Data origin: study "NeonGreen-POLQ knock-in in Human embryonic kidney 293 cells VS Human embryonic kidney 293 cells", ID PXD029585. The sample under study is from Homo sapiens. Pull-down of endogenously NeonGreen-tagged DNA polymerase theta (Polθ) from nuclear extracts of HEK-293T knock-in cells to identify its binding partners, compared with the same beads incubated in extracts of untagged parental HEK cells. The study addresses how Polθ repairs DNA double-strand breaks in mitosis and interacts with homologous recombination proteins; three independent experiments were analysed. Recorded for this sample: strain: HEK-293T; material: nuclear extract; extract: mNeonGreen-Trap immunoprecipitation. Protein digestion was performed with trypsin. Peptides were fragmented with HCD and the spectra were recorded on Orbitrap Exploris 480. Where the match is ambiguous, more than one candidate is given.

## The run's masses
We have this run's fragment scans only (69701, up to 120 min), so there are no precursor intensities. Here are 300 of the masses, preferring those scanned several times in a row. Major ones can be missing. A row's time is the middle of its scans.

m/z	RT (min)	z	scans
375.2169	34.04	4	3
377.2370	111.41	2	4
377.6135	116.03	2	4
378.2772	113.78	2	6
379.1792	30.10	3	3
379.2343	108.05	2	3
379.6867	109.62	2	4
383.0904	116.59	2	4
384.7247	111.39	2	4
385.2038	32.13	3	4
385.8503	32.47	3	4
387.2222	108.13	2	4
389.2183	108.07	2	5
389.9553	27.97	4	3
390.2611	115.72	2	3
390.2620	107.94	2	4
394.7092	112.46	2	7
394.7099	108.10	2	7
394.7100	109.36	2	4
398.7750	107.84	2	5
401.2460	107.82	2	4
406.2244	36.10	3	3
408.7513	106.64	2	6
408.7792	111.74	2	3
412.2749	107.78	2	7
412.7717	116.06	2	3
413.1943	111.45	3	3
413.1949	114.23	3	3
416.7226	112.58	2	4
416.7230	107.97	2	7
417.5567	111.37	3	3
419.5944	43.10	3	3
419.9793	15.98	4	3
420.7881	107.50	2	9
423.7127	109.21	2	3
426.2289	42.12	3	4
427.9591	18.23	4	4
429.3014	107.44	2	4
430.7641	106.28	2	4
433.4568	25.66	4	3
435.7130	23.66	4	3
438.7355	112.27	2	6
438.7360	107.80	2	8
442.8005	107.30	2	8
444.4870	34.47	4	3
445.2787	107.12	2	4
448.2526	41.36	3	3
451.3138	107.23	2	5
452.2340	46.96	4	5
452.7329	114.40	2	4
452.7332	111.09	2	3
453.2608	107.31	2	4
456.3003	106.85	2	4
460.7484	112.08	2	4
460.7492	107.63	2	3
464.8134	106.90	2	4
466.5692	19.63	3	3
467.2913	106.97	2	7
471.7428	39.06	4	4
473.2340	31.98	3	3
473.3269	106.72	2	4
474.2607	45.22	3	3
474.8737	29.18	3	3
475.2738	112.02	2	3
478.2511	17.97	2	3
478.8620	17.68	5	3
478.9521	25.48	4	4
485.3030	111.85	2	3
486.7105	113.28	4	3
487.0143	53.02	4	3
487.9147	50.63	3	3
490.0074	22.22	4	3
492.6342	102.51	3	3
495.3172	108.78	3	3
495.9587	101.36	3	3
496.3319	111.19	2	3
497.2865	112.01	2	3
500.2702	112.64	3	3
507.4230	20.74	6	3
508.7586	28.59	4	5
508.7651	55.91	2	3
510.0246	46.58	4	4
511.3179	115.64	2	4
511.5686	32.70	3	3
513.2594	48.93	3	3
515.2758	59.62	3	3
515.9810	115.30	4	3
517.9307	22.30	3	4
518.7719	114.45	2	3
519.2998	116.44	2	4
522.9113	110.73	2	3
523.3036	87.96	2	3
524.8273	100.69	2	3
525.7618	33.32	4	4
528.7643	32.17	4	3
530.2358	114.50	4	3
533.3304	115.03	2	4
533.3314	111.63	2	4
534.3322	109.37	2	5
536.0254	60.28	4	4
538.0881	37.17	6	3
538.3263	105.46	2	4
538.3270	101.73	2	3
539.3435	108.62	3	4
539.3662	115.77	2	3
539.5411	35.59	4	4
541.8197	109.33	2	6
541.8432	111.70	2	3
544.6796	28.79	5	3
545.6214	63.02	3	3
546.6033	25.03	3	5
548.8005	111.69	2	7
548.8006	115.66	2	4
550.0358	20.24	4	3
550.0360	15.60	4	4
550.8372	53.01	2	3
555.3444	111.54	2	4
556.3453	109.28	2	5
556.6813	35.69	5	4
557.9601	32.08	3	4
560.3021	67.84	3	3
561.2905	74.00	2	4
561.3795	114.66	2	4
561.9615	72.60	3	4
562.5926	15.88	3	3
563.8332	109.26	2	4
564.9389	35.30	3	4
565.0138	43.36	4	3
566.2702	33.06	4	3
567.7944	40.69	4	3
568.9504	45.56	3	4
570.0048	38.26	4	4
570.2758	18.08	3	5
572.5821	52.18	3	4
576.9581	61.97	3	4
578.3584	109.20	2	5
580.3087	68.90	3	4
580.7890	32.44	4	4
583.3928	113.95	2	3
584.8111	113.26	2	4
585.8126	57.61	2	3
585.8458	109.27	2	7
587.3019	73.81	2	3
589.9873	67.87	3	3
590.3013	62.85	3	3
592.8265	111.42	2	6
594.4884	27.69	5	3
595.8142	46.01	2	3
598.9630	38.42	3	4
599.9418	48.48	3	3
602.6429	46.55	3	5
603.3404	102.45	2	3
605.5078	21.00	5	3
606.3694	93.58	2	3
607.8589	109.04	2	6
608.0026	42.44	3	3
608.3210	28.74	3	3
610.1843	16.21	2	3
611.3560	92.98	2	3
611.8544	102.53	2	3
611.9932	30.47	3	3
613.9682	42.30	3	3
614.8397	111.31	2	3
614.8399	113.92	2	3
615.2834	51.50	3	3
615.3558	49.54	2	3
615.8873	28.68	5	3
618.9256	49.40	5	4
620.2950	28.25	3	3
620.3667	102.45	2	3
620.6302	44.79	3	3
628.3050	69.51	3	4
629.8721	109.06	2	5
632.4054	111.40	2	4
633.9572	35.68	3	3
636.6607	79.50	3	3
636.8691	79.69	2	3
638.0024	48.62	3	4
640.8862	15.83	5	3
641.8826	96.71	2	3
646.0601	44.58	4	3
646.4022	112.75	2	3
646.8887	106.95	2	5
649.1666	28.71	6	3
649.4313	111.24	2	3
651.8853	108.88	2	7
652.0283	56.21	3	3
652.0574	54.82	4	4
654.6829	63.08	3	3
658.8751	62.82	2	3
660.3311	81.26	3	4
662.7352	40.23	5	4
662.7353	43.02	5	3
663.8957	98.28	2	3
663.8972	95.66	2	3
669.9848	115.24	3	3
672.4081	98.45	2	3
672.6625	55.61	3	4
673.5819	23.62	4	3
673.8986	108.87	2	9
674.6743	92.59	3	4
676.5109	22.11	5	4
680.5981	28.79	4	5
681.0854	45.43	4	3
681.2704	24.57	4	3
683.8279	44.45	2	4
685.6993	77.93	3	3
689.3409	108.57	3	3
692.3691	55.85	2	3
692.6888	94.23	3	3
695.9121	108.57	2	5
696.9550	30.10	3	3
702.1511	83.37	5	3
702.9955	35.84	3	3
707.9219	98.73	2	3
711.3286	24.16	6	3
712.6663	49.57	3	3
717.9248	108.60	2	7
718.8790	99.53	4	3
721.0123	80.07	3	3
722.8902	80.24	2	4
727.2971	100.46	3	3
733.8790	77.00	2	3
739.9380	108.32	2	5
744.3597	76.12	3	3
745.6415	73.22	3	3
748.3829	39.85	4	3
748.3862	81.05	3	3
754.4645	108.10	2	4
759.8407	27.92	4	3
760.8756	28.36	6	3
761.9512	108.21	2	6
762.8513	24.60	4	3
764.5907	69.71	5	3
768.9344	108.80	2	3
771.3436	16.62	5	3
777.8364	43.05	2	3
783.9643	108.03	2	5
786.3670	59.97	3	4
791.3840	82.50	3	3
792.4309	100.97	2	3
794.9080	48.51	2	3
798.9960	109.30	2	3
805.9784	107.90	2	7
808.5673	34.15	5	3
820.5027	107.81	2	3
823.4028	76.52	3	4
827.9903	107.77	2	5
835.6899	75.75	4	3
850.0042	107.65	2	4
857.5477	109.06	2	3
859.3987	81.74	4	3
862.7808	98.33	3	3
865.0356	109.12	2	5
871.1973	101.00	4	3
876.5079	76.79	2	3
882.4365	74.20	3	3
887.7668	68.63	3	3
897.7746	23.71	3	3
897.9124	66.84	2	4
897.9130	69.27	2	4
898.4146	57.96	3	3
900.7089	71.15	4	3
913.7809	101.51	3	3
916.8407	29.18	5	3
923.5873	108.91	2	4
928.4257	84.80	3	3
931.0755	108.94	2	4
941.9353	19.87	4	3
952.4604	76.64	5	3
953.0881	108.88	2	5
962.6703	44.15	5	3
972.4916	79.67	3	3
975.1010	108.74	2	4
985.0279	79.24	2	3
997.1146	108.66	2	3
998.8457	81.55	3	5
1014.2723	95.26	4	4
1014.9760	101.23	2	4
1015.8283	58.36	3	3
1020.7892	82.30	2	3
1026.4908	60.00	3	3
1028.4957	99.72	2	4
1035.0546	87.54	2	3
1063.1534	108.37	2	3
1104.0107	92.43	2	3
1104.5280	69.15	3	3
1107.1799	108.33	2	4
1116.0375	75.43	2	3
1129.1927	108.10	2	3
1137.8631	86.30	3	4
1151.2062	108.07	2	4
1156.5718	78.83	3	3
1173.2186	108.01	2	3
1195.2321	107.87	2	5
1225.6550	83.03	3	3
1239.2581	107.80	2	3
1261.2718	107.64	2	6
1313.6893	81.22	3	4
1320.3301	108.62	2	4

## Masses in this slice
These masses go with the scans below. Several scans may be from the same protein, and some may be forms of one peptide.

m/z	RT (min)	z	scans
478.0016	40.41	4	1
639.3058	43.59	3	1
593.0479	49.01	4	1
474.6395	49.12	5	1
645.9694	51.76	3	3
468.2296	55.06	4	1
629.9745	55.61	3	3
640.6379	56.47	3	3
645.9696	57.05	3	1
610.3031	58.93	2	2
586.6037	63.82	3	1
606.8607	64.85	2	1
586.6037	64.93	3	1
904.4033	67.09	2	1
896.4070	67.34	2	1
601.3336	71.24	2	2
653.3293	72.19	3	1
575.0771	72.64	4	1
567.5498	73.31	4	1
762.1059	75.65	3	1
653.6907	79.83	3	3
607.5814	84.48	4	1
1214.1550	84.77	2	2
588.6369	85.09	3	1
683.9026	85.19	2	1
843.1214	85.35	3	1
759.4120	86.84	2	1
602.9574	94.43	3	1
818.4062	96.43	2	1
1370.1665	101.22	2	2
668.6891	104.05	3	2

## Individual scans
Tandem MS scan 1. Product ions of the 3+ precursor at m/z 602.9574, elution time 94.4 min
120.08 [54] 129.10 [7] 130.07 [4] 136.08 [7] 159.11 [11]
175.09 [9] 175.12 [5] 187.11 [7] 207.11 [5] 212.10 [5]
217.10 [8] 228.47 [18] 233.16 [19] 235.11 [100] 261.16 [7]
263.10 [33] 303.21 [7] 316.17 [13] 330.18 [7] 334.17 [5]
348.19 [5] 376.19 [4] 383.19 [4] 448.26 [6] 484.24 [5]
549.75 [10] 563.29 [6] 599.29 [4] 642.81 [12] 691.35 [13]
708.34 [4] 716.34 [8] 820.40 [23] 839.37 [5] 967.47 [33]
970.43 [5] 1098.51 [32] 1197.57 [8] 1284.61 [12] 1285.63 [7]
Interpreted peaks:
120.08  immonium F
129.10  y1-H2O
159.11  int(SV-CO)
187.11  int(SV)
233.16  int(FL-CO)
235.11  a2
261.16  int(FL)
263.10  b2
303.21  y2
316.17  int(FSV-H2O)
334.17  int(FSV)
348.19  a3
376.19  b3
484.24  y7 2+
549.75  y8 2+
563.29  y4
599.29  y9 2+
642.81  y10 2+
691.35  y5
716.34  y11 2+
820.40  y6
967.47  y7
1098.51  y8
1197.57  y9
1284.61  y10
Suggested sequence: DFLFSVMFEQMERK
Reliability: 99%
Other candidates: n/a
Source protein: Calcium uptake protein 2, mitochondrial (MICU2, Q8IYU8)

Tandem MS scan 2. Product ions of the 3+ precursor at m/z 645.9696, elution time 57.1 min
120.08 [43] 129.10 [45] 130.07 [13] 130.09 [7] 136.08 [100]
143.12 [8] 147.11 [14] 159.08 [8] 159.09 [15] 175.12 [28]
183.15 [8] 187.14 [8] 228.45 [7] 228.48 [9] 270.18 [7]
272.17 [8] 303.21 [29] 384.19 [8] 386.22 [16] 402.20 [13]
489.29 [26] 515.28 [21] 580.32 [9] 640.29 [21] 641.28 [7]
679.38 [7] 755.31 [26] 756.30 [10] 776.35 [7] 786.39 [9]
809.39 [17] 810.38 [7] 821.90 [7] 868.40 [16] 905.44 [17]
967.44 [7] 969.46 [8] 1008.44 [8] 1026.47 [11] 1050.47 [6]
Interpreted peaks:
129.10  y1-H2O
130.09  y1-NH3
136.08  immonium Y
147.11  y1
159.08  int(GT)
159.09  immonium W
303.21  y2
384.19  b4-H2O
402.20  b4
489.29  y3
515.28  b5
640.29  y4
755.31  y5
809.39  b7
868.40  y6
967.44  b9
969.46  y7
1008.44  y8-H2O
1026.47  y8
Suggested sequence: KGTDIMYTGTLDC(+47.98)WRK
Reliability: 90%
Other candidates: n/a
Source protein: ADP/ATP translocase 2 (SLC25A5, P05141)

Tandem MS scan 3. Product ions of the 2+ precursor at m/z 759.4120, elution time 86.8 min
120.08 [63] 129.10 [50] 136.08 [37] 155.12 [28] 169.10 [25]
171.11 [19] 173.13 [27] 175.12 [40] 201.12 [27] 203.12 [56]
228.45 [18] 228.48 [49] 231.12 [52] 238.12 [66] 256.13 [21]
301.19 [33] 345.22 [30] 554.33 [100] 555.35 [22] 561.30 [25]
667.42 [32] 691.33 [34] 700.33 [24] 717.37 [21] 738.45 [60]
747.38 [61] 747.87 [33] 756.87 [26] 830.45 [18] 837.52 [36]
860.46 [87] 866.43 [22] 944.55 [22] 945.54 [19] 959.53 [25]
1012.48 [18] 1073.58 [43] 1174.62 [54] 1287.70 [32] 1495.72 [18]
Interpreted peaks:
175.12  y1
203.12  a2
231.12  b2
345.22  y3
561.30  y5
747.38  y6
860.46  y7
959.53  y8
1073.58  y9
1174.62  y10
1287.70  y11
Suggested sequence: VMLTNVLWTDLGR
Reliability: 99%
Other candidates: n/a
Source protein: Sentrin-specific protease 7 (SENP7, Q9BQF6)

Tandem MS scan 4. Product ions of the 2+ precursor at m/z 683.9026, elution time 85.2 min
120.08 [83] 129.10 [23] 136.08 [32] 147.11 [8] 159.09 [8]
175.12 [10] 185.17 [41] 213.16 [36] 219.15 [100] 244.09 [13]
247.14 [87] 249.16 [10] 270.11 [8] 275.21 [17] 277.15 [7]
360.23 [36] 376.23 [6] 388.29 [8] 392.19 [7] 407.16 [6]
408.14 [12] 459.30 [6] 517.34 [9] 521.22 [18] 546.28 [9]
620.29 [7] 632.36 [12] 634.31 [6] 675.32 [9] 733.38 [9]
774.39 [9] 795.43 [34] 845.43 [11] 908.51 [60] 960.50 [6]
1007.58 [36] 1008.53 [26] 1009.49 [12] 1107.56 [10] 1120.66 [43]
Interpreted peaks:
120.08  immonium F
129.10  y1-H2O
136.08  immonium Y
147.11  y1
185.17  int(VL-CO)
213.16  int(VL)
219.15  a2
247.14  b2
249.16  int(LY-CO)
275.21  y2
277.15  int(LY)
360.23  b3
376.23  int(VLY)
388.29  y3
408.14  int(YDE)
459.30  b4
517.34  y4
521.22  int(LYDE)
632.36  y5
795.43  y6
908.51  y7
1007.58  y8
1120.66  y9
Suggested sequence: FVLVLYDEIKK
Reliability: 50%
Other candidates: FVLVLYDELKK, 50%
Source protein: ADP/ATP translocase 2 (SLC25A5, P05141) (or a close relative)

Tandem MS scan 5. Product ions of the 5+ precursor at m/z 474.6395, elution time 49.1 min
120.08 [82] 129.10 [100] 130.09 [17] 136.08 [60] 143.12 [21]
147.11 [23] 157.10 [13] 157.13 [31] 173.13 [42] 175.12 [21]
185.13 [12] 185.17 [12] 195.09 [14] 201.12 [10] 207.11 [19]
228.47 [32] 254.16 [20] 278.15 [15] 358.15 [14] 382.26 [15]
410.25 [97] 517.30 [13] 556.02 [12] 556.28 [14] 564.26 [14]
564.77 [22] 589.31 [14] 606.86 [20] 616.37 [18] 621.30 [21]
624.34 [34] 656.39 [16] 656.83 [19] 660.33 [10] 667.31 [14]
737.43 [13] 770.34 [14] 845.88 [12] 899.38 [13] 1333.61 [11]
Interpreted peaks:
120.08  immonium F
129.10  y1-H2O
130.09  y1-NH3
136.08  immonium Y
147.11  y1
157.10  int(VG)
195.09  int(GH)
254.16  b2
278.15  y2
382.26  a4
410.25  b4
564.26  y14 3+
667.31  y11 2+
770.34  y6
845.88  y14 2+
899.38  y7
1333.61  y11
Suggested sequence: RPVGIGVYGHPSHLESEFEMK
Reliability: 90%
Other candidates: n/a
Source protein: UPF0669 protein C6orf120 (C6orf120, Q7Z4R8)

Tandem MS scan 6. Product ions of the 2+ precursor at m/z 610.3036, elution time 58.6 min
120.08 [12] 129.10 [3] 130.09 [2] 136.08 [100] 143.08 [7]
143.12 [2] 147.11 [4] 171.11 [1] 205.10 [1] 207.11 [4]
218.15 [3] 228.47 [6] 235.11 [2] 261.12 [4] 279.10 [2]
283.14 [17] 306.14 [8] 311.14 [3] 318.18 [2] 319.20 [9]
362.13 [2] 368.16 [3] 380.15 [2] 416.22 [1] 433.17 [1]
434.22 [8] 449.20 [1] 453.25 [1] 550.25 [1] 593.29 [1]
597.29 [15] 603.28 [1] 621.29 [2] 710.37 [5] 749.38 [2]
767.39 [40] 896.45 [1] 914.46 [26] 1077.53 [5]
Interpreted peaks:
120.08  immonium F
129.10  y1-H2O
130.09  y1-NH3
136.08  immonium Y
143.08  b2
143.12  int(GI-CO)
147.11  y1
171.11  int(GI)
205.10  int(FG)
207.11  int(AY-CO)
218.15  y2
235.11  int(AY)
279.10  int(YD)
283.14  int(YF-CO)
306.14  b3
311.14  int(YF)
318.18  int(FGI)
319.20  y3
362.13  int(YDT-H2O)
368.16  int(YFG)
380.15  int(YDT)
416.22  y4-H2O
434.22  y4
449.20  int(GIYD)
597.29  y5
710.37  y6
749.38  y7-H2O
767.39  y7
896.45  y8-H2O
914.46  y8
1077.53  y9
Suggested sequence: AAYFGIYDTAK
Reliability: 99%
Other candidates: n/a
Source protein: ADP/ATP translocase 2 (SLC25A5, P05141)

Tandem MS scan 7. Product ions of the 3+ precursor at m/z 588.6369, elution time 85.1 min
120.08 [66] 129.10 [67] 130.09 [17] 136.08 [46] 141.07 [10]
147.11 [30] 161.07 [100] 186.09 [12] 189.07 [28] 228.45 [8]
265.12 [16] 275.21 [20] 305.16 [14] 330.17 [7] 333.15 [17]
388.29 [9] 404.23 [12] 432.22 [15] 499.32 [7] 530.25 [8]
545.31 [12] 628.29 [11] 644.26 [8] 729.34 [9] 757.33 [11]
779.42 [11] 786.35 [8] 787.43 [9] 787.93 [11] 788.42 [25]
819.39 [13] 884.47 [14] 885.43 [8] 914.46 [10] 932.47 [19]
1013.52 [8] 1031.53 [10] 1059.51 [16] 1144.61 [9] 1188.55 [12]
Interpreted peaks:
120.08  immonium F
129.10  y1-H2O
130.09  y1-NH3
136.08  immonium Y
147.11  y1
161.07  a2
186.09  int(GGA)
189.07  b2
275.21  y2
388.29  y3
779.42  y14-H2O 2+
788.42  y14 2+
819.39  y6
914.46  y7-H2O
932.47  y7
1013.52  y8-H2O
1031.53  y8
1144.61  y9
Suggested sequence: GMGGAFVLVLYDEIKK + an aluminium ion in place of three protons (+23.958 Da) (site open)
Reliability: 45%
Other candidates: GMGGAFVLVLYDELKK, carrying an aluminium ion in place of three protons (+23.958 Da) at an undetermined site, 45%
Source protein: ADP/ATP translocase 2 (SLC25A5, P05141) (or a close relative)

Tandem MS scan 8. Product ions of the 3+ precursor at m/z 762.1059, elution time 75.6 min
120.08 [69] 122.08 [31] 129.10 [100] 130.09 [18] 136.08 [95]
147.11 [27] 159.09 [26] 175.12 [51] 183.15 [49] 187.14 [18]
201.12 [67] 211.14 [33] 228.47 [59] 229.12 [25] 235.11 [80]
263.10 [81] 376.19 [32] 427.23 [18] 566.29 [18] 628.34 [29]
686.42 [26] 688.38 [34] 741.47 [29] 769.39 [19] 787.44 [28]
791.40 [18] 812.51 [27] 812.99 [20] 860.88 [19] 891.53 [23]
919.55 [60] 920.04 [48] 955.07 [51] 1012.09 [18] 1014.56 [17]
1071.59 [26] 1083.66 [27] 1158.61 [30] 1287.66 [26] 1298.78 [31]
Interpreted peaks:
120.08  immonium F
129.10  y1-H2O
130.09  y1-NH3
147.11  y1
235.11  a2
263.10  b2
376.19  b3
741.47  y6
812.51  y7
812.99  y16 2+
919.55  y19 2+
955.07  y20 2+
1083.66  y10
1298.78  y12
Suggested sequence: DFLAGGVAAAISKTAVAPIERVK
Reliability: 90%
Other candidates: n/a
Source protein: ADP/ATP translocase 2 (SLC25A5, P05141)

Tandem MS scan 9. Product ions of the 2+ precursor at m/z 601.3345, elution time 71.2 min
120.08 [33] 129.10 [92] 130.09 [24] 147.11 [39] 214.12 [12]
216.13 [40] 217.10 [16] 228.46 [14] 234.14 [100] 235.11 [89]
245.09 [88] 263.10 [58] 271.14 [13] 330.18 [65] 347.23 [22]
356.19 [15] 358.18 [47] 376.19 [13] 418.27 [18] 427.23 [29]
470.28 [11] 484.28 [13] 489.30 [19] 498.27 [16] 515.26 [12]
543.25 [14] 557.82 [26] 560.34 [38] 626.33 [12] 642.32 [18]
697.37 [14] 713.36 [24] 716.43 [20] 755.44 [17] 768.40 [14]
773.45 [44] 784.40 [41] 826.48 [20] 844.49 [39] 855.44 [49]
Interpreted peaks:
120.08  immonium F
129.10  y1-H2O
130.09  y1-NH3
147.11  y1
214.12  int(GGV)
216.13  y2-H2O
217.10  a2
234.14  y2
245.09  b2
330.18  a3
347.23  y3
358.18  b3
418.27  y4
470.28  y11-H2O 2+
489.30  y5
515.26  a6
543.25  b6
560.34  y6
642.32  b7
713.36  b8
716.43  y8
755.44  y9-H2O
773.45  y9
784.40  b9
826.48  y10-H2O
844.49  y10
855.44  b10
Suggested sequence: D(-18.01)FLAGGVAAAISK
Reliability: 80%
Other candidates: n/a
Source protein: ADP/ATP translocase 2 (SLC25A5, P05141), if the peptide is right

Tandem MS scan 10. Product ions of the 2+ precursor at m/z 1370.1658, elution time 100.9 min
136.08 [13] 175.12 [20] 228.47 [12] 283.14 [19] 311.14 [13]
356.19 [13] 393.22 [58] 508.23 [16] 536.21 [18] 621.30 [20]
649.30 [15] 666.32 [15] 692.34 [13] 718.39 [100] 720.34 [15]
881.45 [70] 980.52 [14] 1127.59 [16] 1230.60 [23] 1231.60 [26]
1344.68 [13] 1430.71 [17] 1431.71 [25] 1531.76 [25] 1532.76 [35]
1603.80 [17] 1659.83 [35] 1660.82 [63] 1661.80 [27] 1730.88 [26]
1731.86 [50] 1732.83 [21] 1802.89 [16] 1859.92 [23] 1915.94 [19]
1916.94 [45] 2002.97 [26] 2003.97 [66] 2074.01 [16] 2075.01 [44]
Interpreted peaks:
136.08  immonium Y
175.12  y1
283.14  a2
311.14  b2
356.19  int(AGNL)
393.22  y3
536.21  b5-NH3
649.30  b6-NH3
666.32  b6
718.39  y6
720.34  b7-NH3
881.45  y7
980.52  y8
1127.59  y9
1230.60  y10
1231.60  y10 M+1
1430.71  y12
1431.71  y12 M+1
1531.76  y13
1532.76  y13 M+1
1659.83  y15
1915.94  y19
2002.97  y20
2074.01  y21
Suggested sequence: YFAGNLASGGAAGATSLCFVYPLDFAR
Reliability: 99%
Other candidates: n/a
Source protein: ADP/ATP translocase 2 (SLC25A5, P05141) (or a close relative)

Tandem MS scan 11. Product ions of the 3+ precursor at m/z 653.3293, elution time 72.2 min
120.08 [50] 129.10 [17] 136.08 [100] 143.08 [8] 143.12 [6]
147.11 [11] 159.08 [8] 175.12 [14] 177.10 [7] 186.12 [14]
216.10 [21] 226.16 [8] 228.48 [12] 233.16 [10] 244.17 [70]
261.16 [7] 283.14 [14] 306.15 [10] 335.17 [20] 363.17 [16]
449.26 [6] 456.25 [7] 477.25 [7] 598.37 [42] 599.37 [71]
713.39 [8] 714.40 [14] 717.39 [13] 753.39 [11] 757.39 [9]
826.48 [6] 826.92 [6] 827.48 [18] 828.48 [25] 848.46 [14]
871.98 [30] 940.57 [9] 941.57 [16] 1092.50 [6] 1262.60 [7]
Compared with scan 6, the neutral mass is about 738.37 Da heavier. Recurring here: scan 6's b2, b3 and y1.
Interpreted peaks:
120.08  immonium F
129.10  y1-H2O
136.08  immonium Y
143.08  b2
147.11  y1
226.16  y2-H2O
244.17  y2
306.15  b3
456.25  y4
753.39  y14 2+
757.39  y7
826.92  y15 2+
Suggested sequence: AAYFGIYDTAKGMLPDPK
Reliability: 90%
Other candidates: n/a
Source protein: ADP/ATP translocase 2 (SLC25A5, P05141)

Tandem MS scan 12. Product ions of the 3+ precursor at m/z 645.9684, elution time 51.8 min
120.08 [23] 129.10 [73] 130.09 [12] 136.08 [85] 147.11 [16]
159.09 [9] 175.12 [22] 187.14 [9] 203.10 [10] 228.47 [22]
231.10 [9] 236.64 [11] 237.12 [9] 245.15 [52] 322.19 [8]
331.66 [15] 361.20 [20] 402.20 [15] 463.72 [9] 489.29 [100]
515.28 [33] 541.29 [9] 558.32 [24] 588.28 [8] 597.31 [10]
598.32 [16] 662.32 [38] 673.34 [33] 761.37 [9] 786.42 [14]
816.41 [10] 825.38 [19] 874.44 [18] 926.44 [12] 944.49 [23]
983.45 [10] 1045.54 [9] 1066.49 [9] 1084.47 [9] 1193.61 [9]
Same precursor as scan 2, but 5 min earlier. A modification may sit on another residue here, which would move the fragments between the two sites. Recurring here: scan 2's b4, b5, y1 and y3.
Interpreted peaks:
129.10  y1-H2O
130.09  y1-NH3
136.08  immonium Y
147.11  y1
159.09  immonium W
236.64  y3-NH3 2+
245.15  y3 2+
331.66  b6 2+
402.20  b4
463.72  b8 2+
489.29  y3
515.28  b5
598.32  b6-CH4SO
662.32  b6
825.38  b7
983.45  b9
1066.49  b10-H2O
Suggested sequence: KGTDIM(+15.99)YTGTLDC(+31.99)WRK
Reliability: 60%
Other candidates: KGTDIM(+15.99)YTGTLDCW(+31.99)RK, 25%
Source protein: ADP/ATP translocase 2 (SLC25A5, P05141)

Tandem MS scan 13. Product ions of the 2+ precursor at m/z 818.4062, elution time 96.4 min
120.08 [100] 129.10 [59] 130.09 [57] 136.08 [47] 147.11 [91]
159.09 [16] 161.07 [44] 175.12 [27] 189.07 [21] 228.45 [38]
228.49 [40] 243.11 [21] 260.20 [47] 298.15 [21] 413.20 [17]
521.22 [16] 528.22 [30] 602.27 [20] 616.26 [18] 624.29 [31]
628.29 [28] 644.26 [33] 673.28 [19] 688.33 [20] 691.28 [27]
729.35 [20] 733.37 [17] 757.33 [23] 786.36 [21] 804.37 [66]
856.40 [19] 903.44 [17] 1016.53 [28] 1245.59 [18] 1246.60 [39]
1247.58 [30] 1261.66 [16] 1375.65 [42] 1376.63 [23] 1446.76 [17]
Interpreted peaks:
120.08  immonium F
129.10  y1-H2O
130.09  y1-NH3
136.08  immonium Y
147.11  y1
161.07  a2
189.07  b2
260.20  y2
521.22  b6
528.22  y4
602.27  b7-H2O
673.28  y5-H2O
691.28  y5
733.37  b8
786.36  y6-H2O
804.37  y6
903.44  y7
1016.53  y8
1247.58  b12
1376.63  b13
Suggested sequence: GMGGAFVLVLYDEIK and an aluminium ion in place of three protons (+23.958 Da), position not fixed by the fragments
Reliability: 45%
Other candidates: GMGGAFVLVLYDELK, carrying an aluminium ion in place of three protons (+23.958 Da) at an undetermined site, 45%
Source protein: ADP/ATP translocase 2 (SLC25A5, P05141) (or a close relative)

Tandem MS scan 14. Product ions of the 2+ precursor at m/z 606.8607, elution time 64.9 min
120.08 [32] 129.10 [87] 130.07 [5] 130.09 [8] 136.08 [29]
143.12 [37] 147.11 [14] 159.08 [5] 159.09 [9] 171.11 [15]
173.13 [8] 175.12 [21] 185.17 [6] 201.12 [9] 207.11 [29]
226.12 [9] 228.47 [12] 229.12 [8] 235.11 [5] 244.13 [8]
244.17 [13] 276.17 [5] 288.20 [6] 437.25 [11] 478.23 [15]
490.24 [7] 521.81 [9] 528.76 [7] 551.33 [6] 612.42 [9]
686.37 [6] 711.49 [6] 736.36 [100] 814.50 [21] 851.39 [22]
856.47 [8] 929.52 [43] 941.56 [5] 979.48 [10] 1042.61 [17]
Interpreted peaks:
129.10  y1-H2O
130.09  y1-NH3
143.12  a2
147.11  y1
171.11  b2
244.17  y2
521.81  y9 2+
612.42  y5
711.49  y6
814.50  y7
856.47  b8
929.52  y8
1042.61  y9
Suggested sequence: GIIDCVVRIPK
Reliability: 99%
Other candidates: n/a
Source protein: ADP/ATP translocase 2 (SLC25A5, P05141) (or a close relative)

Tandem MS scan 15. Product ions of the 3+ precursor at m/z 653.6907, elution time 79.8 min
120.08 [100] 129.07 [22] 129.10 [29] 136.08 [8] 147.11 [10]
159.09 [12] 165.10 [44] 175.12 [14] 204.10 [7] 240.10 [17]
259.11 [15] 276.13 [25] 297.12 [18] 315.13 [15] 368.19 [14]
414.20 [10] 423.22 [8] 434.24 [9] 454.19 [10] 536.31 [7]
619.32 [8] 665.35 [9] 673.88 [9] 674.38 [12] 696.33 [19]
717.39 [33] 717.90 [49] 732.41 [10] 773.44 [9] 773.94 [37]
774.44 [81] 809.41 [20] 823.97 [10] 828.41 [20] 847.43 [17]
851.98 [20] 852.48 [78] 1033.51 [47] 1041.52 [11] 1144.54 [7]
Interpreted peaks:
120.08  immonium F
159.09  immonium W
175.12  y1
240.10  b2-H2O
297.12  b3-H2O
315.13  b3
414.20  b4
773.44  y13 2+
Suggested sequence: EQGVLSFWRGNLANVIR
Reliability: 60%
Other candidates: n/a
Source protein: ADP/ATP translocase 2 (SLC25A5, P05141) (or a close relative), if the peptide is right

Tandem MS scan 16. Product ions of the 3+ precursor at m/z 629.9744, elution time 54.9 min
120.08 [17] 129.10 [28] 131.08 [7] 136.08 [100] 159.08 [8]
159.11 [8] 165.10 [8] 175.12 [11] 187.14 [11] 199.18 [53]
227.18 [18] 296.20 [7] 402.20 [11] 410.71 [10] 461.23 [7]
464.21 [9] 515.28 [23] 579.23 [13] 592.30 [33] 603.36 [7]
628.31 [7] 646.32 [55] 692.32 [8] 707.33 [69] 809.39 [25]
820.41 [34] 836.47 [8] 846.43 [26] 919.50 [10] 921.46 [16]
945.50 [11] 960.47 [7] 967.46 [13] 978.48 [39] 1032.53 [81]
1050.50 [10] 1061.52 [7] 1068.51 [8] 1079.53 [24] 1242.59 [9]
Against scan 2, the neutral mass is about 47.99 Da lighter. Recurring here: that scan's b4, b5, b7 and b9. Shifted by that mass: that scan's y4 to 592.30, y5 to 707.33, y6 to 820.41, y7 to 921.46, y8 to 978.48.
Interpreted peaks:
129.10  y1-H2O
131.08  int(GT-CO)
136.08  immonium Y
159.08  int(GT)
402.20  b4
410.71  y6 2+
461.23  y7 2+
515.28  b5
592.30  y4
628.31  b6-H2O
646.32  b6
707.33  y5
809.39  b7
820.41  y6
921.46  y7
960.47  y8-H2O
967.46  b9
978.48  y8
1050.50  b10-H2O
1061.52  y9-H2O
1068.51  b10
1079.53  y9
1242.59  y10
Suggested sequence: KGTDIMYTGTLDCWRK
Reliability: 99%
Other candidates: n/a
Source protein: ADP/ATP translocase 2 (SLC25A5, P05141)

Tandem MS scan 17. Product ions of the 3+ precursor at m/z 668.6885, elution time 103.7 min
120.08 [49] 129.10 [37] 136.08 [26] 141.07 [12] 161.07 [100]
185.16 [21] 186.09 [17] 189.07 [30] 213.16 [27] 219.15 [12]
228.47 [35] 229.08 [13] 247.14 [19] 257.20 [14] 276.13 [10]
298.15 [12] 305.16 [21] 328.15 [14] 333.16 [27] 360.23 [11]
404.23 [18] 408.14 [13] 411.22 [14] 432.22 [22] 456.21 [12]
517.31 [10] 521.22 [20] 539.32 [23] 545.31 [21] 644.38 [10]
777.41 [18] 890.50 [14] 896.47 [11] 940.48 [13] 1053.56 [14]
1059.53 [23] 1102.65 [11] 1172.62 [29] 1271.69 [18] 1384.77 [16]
Interpreted peaks:
120.08  immonium F
136.08  immonium Y
161.07  a2
185.16  int(VL-CO)
186.09  int(GGA)
189.07  b2
213.16  int(VL)
219.15  int(FV-CO)
247.14  int(FV)
257.20  int(KK)
276.13  int(GAF)
333.16  int(GGAF)
360.23  int(FVL)
408.14  int(YDE)
411.22  y3
521.22  b6
539.32  y4
896.47  y7
1059.53  y8
1172.62  y9
1271.69  y10
1384.77  y11
Suggested sequence: GMGGAFVLVLYDEIKKYT
Reliability: 99%
Other candidates: n/a
Source protein: ADP/ATP translocase 2 (SLC25A5, P05141)

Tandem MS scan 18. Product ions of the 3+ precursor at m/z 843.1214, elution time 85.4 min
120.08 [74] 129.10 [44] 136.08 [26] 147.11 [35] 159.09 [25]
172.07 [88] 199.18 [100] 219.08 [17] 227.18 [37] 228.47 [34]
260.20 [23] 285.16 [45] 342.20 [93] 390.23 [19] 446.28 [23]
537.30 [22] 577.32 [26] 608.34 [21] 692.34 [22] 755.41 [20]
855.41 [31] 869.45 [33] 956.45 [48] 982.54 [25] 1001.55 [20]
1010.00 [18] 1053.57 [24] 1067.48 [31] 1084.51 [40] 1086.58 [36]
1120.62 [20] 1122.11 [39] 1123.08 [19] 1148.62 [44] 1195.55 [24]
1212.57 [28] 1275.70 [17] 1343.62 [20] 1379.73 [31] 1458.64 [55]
Interpreted peaks:
120.08  immonium F
129.10  y1-H2O
136.08  immonium Y
147.11  y1
172.07  b2
285.16  b3
390.23  y3
537.30  y4
608.34  y5
755.41  y6
869.45  y7
982.54  y8
1001.55  b9
1053.57  y9
1086.58  y18 2+
1120.62  a10
1122.11  y19 2+
1148.62  b10
1379.73  y12
Suggested sequence: GNLANVIRYFPTQALNFAFKDK
Reliability: 99%
Other candidates: n/a
Source protein: ADP/ATP translocase 2 (SLC25A5, P05141) (or a close relative)
Looks chimeric with: ILDMQQTYDMWLK (2+, m/z 842.91): b2 227.18, y2 260.20, b3 342.20, y3 446.28, y4 577.32, y5 692.34, y6 855.41, y7 956.45, y8 1084.51, y9 1212.57, y10 1343.62, y11 1458.64

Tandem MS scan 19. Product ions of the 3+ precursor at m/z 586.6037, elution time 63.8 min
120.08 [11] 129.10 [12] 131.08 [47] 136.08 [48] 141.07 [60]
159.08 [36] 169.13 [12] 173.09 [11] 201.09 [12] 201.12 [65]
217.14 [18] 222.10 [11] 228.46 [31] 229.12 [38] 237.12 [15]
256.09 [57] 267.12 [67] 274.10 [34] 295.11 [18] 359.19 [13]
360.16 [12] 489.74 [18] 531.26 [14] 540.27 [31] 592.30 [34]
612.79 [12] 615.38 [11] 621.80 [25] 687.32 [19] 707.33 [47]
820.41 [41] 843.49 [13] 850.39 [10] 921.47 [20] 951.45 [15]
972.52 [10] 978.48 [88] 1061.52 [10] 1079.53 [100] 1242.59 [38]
Interpreted peaks: none made
Suggested sequence: unknown

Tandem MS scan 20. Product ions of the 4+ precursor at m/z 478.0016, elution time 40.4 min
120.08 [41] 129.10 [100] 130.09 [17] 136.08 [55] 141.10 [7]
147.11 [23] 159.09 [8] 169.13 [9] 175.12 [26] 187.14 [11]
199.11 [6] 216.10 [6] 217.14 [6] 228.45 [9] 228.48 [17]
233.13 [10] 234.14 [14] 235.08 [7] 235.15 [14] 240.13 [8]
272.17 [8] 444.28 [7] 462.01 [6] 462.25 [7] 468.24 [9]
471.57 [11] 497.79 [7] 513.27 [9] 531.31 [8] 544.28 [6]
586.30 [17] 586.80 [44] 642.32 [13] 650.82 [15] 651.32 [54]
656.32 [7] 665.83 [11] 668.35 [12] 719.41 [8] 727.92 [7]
Interpreted peaks:
129.10  y1-H2O
130.09  y1-NH3
147.11  y1
233.13  a2
234.14  y2
444.28  y4
497.79  y9 2+
531.31  y5
668.35  y12 2+
Suggested sequence: M(+15.99)LNAKPEDVHVQSPLSK
Reliability: 90%
Other candidates: n/a
Source protein: Sentrin-specific protease 7 (SENP7, Q9BQF6)

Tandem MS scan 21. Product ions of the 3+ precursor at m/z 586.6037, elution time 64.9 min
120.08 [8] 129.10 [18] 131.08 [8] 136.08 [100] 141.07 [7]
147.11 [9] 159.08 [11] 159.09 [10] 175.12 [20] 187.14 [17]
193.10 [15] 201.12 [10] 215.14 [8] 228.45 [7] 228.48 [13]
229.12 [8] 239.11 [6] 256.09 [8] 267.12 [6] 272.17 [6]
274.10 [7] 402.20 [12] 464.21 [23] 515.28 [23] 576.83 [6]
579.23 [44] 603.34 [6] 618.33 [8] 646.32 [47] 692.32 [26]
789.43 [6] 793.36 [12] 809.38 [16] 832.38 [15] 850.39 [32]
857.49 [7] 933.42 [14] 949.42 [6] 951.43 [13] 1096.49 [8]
Interpreted peaks:
131.08  int(GT-CO)
136.08  immonium Y
141.07  int(T(-18.01)G)
159.08  int(GT)
159.09  immonium W
175.12  y1
187.14  int(TL-CO)
201.12  int(DI-CO)
215.14  int(TL)
229.12  int(DI)
256.09  int(GTD-H2O)
274.10  int(GTD)
402.20  b4
464.21  y3
515.28  b5
579.23  y4
692.32  y5
793.36  y6
832.38  y7-H2O
850.39  y7
933.42  y8
1096.49  y9
Suggested sequence: KGTDIM(+15.99)YT(-18.01)GTLDCWR
Reliability: 85%
Other candidates: n/a
Source protein: ADP/ATP translocase 2 (SLC25A5, P05141)

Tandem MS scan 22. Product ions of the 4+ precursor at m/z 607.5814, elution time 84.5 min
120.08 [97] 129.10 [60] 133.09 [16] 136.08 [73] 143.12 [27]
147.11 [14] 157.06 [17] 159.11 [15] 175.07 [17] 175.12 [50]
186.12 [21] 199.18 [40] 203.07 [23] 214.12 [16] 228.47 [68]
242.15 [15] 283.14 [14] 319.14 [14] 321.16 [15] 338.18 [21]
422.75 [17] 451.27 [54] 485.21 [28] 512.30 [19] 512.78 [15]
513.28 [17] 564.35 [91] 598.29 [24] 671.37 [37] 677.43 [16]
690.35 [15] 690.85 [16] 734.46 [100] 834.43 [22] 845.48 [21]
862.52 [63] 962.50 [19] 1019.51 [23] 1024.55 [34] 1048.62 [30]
Interpreted peaks:
120.08  immonium F
136.08  immonium Y
175.07  a2
175.12  y1
186.12  int(KG)
203.07  b2
214.12  int(NV)
319.14  int(GFN)
321.16  y2-NH3
338.18  y2
451.27  y3
564.35  y4
671.37  b7
677.43  y5
690.35  b13 2+
690.85  b13 2+ M+1
734.46  y6
834.43  b8
845.48  y7-NH3
862.52  y7
962.50  b9
1019.51  b10
1048.62  y9
Suggested sequence: SDGIKGLYQGFNVSVQGIIIYR
Reliability: 99%
Other candidates: n/a
Source protein: ADP/ATP translocase 2 (SLC25A5, P05141)

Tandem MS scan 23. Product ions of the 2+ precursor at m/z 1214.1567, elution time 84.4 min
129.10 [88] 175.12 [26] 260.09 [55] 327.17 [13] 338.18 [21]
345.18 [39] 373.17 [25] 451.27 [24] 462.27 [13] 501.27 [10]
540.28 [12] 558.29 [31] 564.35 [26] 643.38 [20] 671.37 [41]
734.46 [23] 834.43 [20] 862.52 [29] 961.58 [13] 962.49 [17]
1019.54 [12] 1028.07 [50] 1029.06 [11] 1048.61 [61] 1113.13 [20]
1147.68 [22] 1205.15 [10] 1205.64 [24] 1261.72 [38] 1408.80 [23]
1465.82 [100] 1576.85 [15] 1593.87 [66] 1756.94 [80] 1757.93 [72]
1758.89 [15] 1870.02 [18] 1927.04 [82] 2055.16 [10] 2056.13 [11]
The same neutral mass as scan 22, in a different charge state and at about the same time. Recurring here: scan 22's b9, y1, y2, y3, y4, y6, y7 and y9.
Interpreted peaks:
175.12  y1
260.09  b3
338.18  y2
345.18  a4
373.17  b4
451.27  y3
462.27  int(KGLY)
501.27  b5
540.28  b6-H2O
558.29  b6
564.35  y4
643.38  a7
671.37  b7
734.46  y6
834.43  b8
862.52  y7
961.58  y8
962.49  b9
1028.07  y18 2+
1048.61  y9
1113.13  y20 2+
1147.68  y10
1205.15  parent-H2O 2+
1205.64  parent-NH3 2+
1261.72  y11
1408.80  y12
1465.82  y13
1576.85  y14-NH3
1593.87  y14
1756.94  y15
1870.02  y16
1927.04  y17
Suggested sequence: SDGIKGLYQGFNVSVQGIIIYR
Reliability: 99%
Other candidates: n/a
Source protein: ADP/ATP translocase 2 (SLC25A5, P05141)

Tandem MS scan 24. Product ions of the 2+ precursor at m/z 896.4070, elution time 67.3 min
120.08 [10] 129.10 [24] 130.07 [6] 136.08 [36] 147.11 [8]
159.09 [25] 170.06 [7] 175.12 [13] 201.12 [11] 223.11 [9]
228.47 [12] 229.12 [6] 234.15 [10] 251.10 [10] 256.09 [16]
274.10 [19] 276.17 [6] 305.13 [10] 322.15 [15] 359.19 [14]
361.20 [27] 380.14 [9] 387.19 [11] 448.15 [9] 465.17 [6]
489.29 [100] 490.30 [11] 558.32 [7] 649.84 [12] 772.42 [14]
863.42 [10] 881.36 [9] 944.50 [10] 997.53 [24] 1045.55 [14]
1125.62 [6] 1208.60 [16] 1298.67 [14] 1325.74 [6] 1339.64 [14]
Interpreted peaks: none made
Suggested sequence: no confident match

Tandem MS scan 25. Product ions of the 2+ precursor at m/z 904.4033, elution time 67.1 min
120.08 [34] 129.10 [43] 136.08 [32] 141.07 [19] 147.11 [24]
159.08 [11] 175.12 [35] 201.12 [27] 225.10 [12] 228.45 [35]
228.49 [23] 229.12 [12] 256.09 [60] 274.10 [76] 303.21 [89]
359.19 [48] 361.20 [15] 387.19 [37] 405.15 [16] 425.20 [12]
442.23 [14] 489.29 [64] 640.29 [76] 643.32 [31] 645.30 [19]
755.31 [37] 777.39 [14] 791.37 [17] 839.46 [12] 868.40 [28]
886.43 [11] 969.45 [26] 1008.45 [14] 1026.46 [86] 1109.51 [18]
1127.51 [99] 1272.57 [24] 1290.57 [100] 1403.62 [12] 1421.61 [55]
Against scan 2, this peptide measures about 128.09 Da lighter. Shared peaks include that scan's y1, y2, y3, y4, y5, y6, y7 and y8. Moved by the same mass: scan 2's b4 to 274.10 (b3 here), b5 to 387.19 (b4 here).
Interpreted peaks:
129.10  y1-H2O
136.08  immonium Y
141.07  b2-H2O
147.11  y1
159.08  b2
201.12  int(DI-CO)
229.12  int(DI)
256.09  b3-H2O
274.10  b3
303.21  y2
359.19  a4
387.19  b4
489.29  y3
640.29  y4
755.31  y5
868.40  y6
969.45  y7
1008.45  y8-H2O
1026.46  y8
1109.51  y9-H2O
1127.51  y9
1272.57  y10-H2O
1290.57  y10
1403.62  y11-H2O
1421.61  y11
Suggested sequence: GTDIMYTGTLDC(+47.98)WRK
Reliability: 90%
Other candidates: n/a
Source protein: ADP/ATP translocase 2 (SLC25A5, P05141)

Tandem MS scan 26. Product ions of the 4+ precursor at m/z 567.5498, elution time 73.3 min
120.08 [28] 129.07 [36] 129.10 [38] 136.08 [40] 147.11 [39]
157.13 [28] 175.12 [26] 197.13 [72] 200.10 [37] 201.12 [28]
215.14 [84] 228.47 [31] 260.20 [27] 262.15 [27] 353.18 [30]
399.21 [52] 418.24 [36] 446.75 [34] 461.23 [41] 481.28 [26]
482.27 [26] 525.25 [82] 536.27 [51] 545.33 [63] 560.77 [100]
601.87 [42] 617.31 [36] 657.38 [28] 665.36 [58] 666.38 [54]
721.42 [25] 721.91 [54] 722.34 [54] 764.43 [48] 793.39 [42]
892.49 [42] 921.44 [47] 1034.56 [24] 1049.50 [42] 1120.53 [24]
Interpreted peaks:
129.07  int(AG)
175.12  y1
200.10  int(AGA)
262.15  y2
399.21  y3
461.23  y8 2+
525.25  y10 2+
536.27  y4
560.77  y11 2+
617.31  y12 2+
665.36  b8
722.34  y5
764.43  b9
793.39  y6
892.49  b11
921.44  y8
1034.56  b13
1049.50  y10
1120.53  y11
Suggested sequence: SPGPLAAAVAGAALAGAGAAWHHSR
Reliability: 98%
Other candidates: n/a
Source protein: Calcium uptake protein 2, mitochondrial (MICU2, Q8IYU8)

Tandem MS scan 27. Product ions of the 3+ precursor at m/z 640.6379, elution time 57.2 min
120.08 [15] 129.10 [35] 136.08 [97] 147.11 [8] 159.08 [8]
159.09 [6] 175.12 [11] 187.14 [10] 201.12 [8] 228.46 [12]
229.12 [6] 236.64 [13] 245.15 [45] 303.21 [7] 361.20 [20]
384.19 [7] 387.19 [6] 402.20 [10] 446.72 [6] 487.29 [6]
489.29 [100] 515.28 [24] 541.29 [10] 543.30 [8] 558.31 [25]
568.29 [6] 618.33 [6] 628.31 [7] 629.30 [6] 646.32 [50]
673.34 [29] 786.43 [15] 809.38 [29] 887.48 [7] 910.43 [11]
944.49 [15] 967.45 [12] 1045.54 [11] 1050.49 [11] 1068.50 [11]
Against scan 16, the neutral mass is about 31.99 Da heavier. Shared peaks include that scan's b4, b5, b6, b7, b9 and b10.
Interpreted peaks:
129.10  y1-H2O
136.08  immonium Y
147.11  y1
159.08  int(GT)
159.09  immonium W
201.12  int(DI-CO)
229.12  int(DI)
236.64  y3-NH3 2+
245.15  y3 2+
303.21  y2
384.19  b4-H2O
387.19  int(GTDI)
402.20  b4
446.72  b8-H2O 2+
487.29  a5
489.29  y3
515.28  b5
618.33  a6
628.31  b6-H2O
629.30  b6-NH3
646.32  b6
809.38  b7
910.43  b8
967.45  b9
1050.49  b10-H2O
1068.50  b10
Suggested sequence: KGTDIMYTGTLDC(+31.99)WRK
Reliability: 55%
Other candidates: KGTDIMYTGTLDCW(+31.99)RK, 25%
Source protein: ADP/ATP translocase 2 (SLC25A5, P05141)

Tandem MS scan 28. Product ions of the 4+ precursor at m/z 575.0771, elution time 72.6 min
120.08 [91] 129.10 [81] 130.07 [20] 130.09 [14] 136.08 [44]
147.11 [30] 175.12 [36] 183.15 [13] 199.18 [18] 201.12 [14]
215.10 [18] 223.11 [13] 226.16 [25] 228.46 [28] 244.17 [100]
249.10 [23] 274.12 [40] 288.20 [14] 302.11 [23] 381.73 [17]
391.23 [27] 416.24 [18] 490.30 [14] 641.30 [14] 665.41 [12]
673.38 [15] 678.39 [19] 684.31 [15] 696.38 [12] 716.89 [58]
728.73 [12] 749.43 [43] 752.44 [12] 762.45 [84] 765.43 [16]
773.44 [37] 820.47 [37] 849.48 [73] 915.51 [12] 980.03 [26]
Interpreted peaks:
120.08  immonium F
175.12  y1
183.15  a2
288.20  y2
673.38  y11 2+
696.38  y18 3+
716.89  y12 2+
728.73  y19 3+
752.44  b7
773.44  y13 2+
915.51  y16 2+
980.03  y17 2+
Suggested sequence: IPKEQGVLSFWRGNLANVIR
Reliability: 90%
Other candidates: n/a
Source protein: ADP/ATP translocase 2 (SLC25A5, P05141) (or a close relative)

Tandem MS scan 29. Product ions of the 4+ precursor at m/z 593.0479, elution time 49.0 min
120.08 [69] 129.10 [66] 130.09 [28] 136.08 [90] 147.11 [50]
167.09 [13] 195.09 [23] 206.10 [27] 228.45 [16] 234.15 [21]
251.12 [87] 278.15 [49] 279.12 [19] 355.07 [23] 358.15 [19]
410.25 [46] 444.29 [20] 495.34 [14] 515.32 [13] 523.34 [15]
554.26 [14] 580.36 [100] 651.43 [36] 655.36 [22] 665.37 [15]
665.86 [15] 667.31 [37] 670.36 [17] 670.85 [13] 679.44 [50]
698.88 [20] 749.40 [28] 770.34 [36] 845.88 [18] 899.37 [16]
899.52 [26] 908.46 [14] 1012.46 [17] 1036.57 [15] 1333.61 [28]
The same neutral mass as scan 5, at another charge and at about the same time. Recurring here: scan 5's b4, y1, y2, y6, y11, y11 2+ and y14 2+.
Interpreted peaks:
120.08  immonium F
129.10  y1-H2O
130.09  y1-NH3
136.08  immonium Y
147.11  y1
167.09  int(GH-CO)
195.09  int(GH)
278.15  y2
358.15  int(YGH)
410.25  b4
495.34  a5
523.34  b5
554.26  y4
580.36  b6
667.31  y11 2+
670.36  b13-H2O 2+
670.85  b13-NH3 2+
770.34  y6
845.88  y14 2+
899.52  b9
908.46  b17 2+
1012.46  y8
1036.57  b10
1333.61  y11
Suggested sequence: RPVGIGVYGHPSHLESEFEMK
Reliability: 99%
Other candidates: n/a
Source protein: UPF0669 protein C6orf120 (C6orf120, Q7Z4R8)

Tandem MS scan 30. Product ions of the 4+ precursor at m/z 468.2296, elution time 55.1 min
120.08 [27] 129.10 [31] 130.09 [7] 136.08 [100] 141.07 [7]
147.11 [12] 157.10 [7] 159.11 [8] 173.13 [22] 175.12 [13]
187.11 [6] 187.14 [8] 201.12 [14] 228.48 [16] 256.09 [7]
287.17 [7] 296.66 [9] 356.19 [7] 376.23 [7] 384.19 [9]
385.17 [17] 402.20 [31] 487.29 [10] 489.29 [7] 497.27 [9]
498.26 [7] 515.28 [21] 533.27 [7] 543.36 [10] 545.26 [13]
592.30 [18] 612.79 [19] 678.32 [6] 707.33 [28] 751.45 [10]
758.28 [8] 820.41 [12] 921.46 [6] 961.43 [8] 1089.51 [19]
Compared with scan 16, the neutral mass is about 18.01 Da lighter. Recurring here: that scan's b4, b5, y4, y5, y6 and y7.
Interpreted peaks:
129.10  y1-H2O
130.09  y1-NH3
136.08  immonium Y
141.07  int(T(-18.01)G)
147.11  y1
287.17  b3
296.66  y4 2+
384.19  b4-H2O
385.17  b4-NH3
402.20  b4
489.29  y3
497.27  b5-H2O
498.26  b5-NH3
515.28  b5
592.30  y4
612.79  y10 2+
678.32  y11 2+
707.33  y5
820.41  y6
921.46  y7
Suggested sequence: KGTDIMYT(-18.01)GTLDCWRK
Reliability: 75%
Other candidates: KGTDIMYTGT(-18.01)LDCWRK, 10%
Source protein: ADP/ATP translocase 2 (SLC25A5, P05141)

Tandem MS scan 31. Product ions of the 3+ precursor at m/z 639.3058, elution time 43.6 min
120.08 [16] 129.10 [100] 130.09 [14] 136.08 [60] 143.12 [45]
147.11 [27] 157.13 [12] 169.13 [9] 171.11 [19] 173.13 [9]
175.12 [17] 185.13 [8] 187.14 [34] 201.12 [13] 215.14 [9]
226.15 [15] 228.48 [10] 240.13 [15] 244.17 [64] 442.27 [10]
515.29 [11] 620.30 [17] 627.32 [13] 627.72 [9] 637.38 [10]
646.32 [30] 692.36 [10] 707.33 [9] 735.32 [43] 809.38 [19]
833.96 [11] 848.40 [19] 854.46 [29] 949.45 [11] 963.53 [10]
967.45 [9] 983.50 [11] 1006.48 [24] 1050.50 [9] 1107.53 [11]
Interpreted peaks: none made
Suggested sequence: no reliable match

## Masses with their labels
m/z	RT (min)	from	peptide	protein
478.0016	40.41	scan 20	M(+15.99)LNAKPEDVHVQSPLSK	SENP7
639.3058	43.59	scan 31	not assigned	-
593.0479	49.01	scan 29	RPVGIGVYGHPSHLESEFEMK	C6orf120
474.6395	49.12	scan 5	RPVGIGVYGHPSHLESEFEMK	C6orf120
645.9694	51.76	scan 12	KGTDIM(+15.99)YTGTLDC(+31.99)WRK (site uncertain)	SLC25A5
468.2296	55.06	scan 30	KGTDIMYT(-18.01)GTLDCWRK (site uncertain)	SLC25A5
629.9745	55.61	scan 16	KGTDIMYTGTLDCWRK	SLC25A5
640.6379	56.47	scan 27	KGTDIMYTGTLDC(+31.99)WRK (site uncertain)	SLC25A5
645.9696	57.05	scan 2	KGTDIMYTGTLDC(+47.98)WRK	SLC25A5
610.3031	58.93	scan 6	AAYFGIYDTAK	SLC25A5
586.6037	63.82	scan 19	not assigned	-
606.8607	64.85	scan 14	GIIDCVVRIPK	SLC25A5 (or a close relative)
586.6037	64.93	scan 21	KGTDIM(+15.99)YT(-18.01)GTLDCWR	SLC25A5
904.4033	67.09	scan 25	GTDIMYTGTLDC(+47.98)WRK	SLC25A5
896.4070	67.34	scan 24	not assigned	-
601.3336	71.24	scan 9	D(-18.01)FLAGGVAAAISK (uncertain)	SLC25A5, if the peptide is right
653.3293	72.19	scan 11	AAYFGIYDTAKGMLPDPK	SLC25A5
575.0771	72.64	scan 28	IPKEQGVLSFWRGNLANVIR	SLC25A5 (or a close relative)
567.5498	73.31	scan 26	SPGPLAAAVAGAALAGAGAAWHHSR	MICU2
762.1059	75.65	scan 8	DFLAGGVAAAISKTAVAPIERVK	SLC25A5
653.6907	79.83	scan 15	EQGVLSFWRGNLANVIR (uncertain)	SLC25A5 (or a close relative), if the peptide is right
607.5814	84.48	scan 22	SDGIKGLYQGFNVSVQGIIIYR	SLC25A5
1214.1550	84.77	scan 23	SDGIKGLYQGFNVSVQGIIIYR	SLC25A5
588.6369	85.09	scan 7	GMGGAFVLVLYDEIKK with an aluminium ion in place of three protons (+23.958 Da) (unlocalised) (I or L uncertain)	SLC25A5 (or a close relative)
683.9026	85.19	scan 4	FVLVLYDEIKK (I or L uncertain)	SLC25A5 (or a close relative)
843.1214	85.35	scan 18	GNLANVIRYFPTQALNFAFKDK	SLC25A5 (or a close relative)
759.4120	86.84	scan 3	VMLTNVLWTDLGR	SENP7
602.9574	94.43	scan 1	DFLFSVMFEQMERK	MICU2
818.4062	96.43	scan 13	GMGGAFVLVLYDEIK with an aluminium ion in place of three protons (+23.958 Da); the site is not settled (I or L uncertain)	SLC25A5 (or a close relative)
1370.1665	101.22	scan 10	YFAGNLASGGAAGATSLCFVYPLDFAR	SLC25A5 (or a close relative)
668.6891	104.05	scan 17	GMGGAFVLVLYDEIKKYT	SLC25A5

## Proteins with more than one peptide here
- Scans 1 and 26: 2 peptides of Calcium uptake protein 2, mitochondrial (MICU2, Q8IYU8). These scans cover residues 31-55 and 108-121 of its 434 residues.
- Scans 2, 4, 6, 7, 8, 10, 11, 12, 13, 14, 16, 17, 18, 21, 22, 23, 25, 27, 28 and 30: 15 peptides of ADP/ATP translocase 2 (SLC25A5, P05141). These scans cover residues 11-33, 53-94, 112-138, 167-206, 245-260 and 281-298 of its 298 residues. 7 of the peptides could also come from a close relative. Scans 9 and 15 may belong here too.
- Scans 3 and 20: 2 peptides of Sentrin-specific protease 7 (SENP7, Q9BQF6). These scans cover residues 34-50 and 99-111 of its 1050 residues.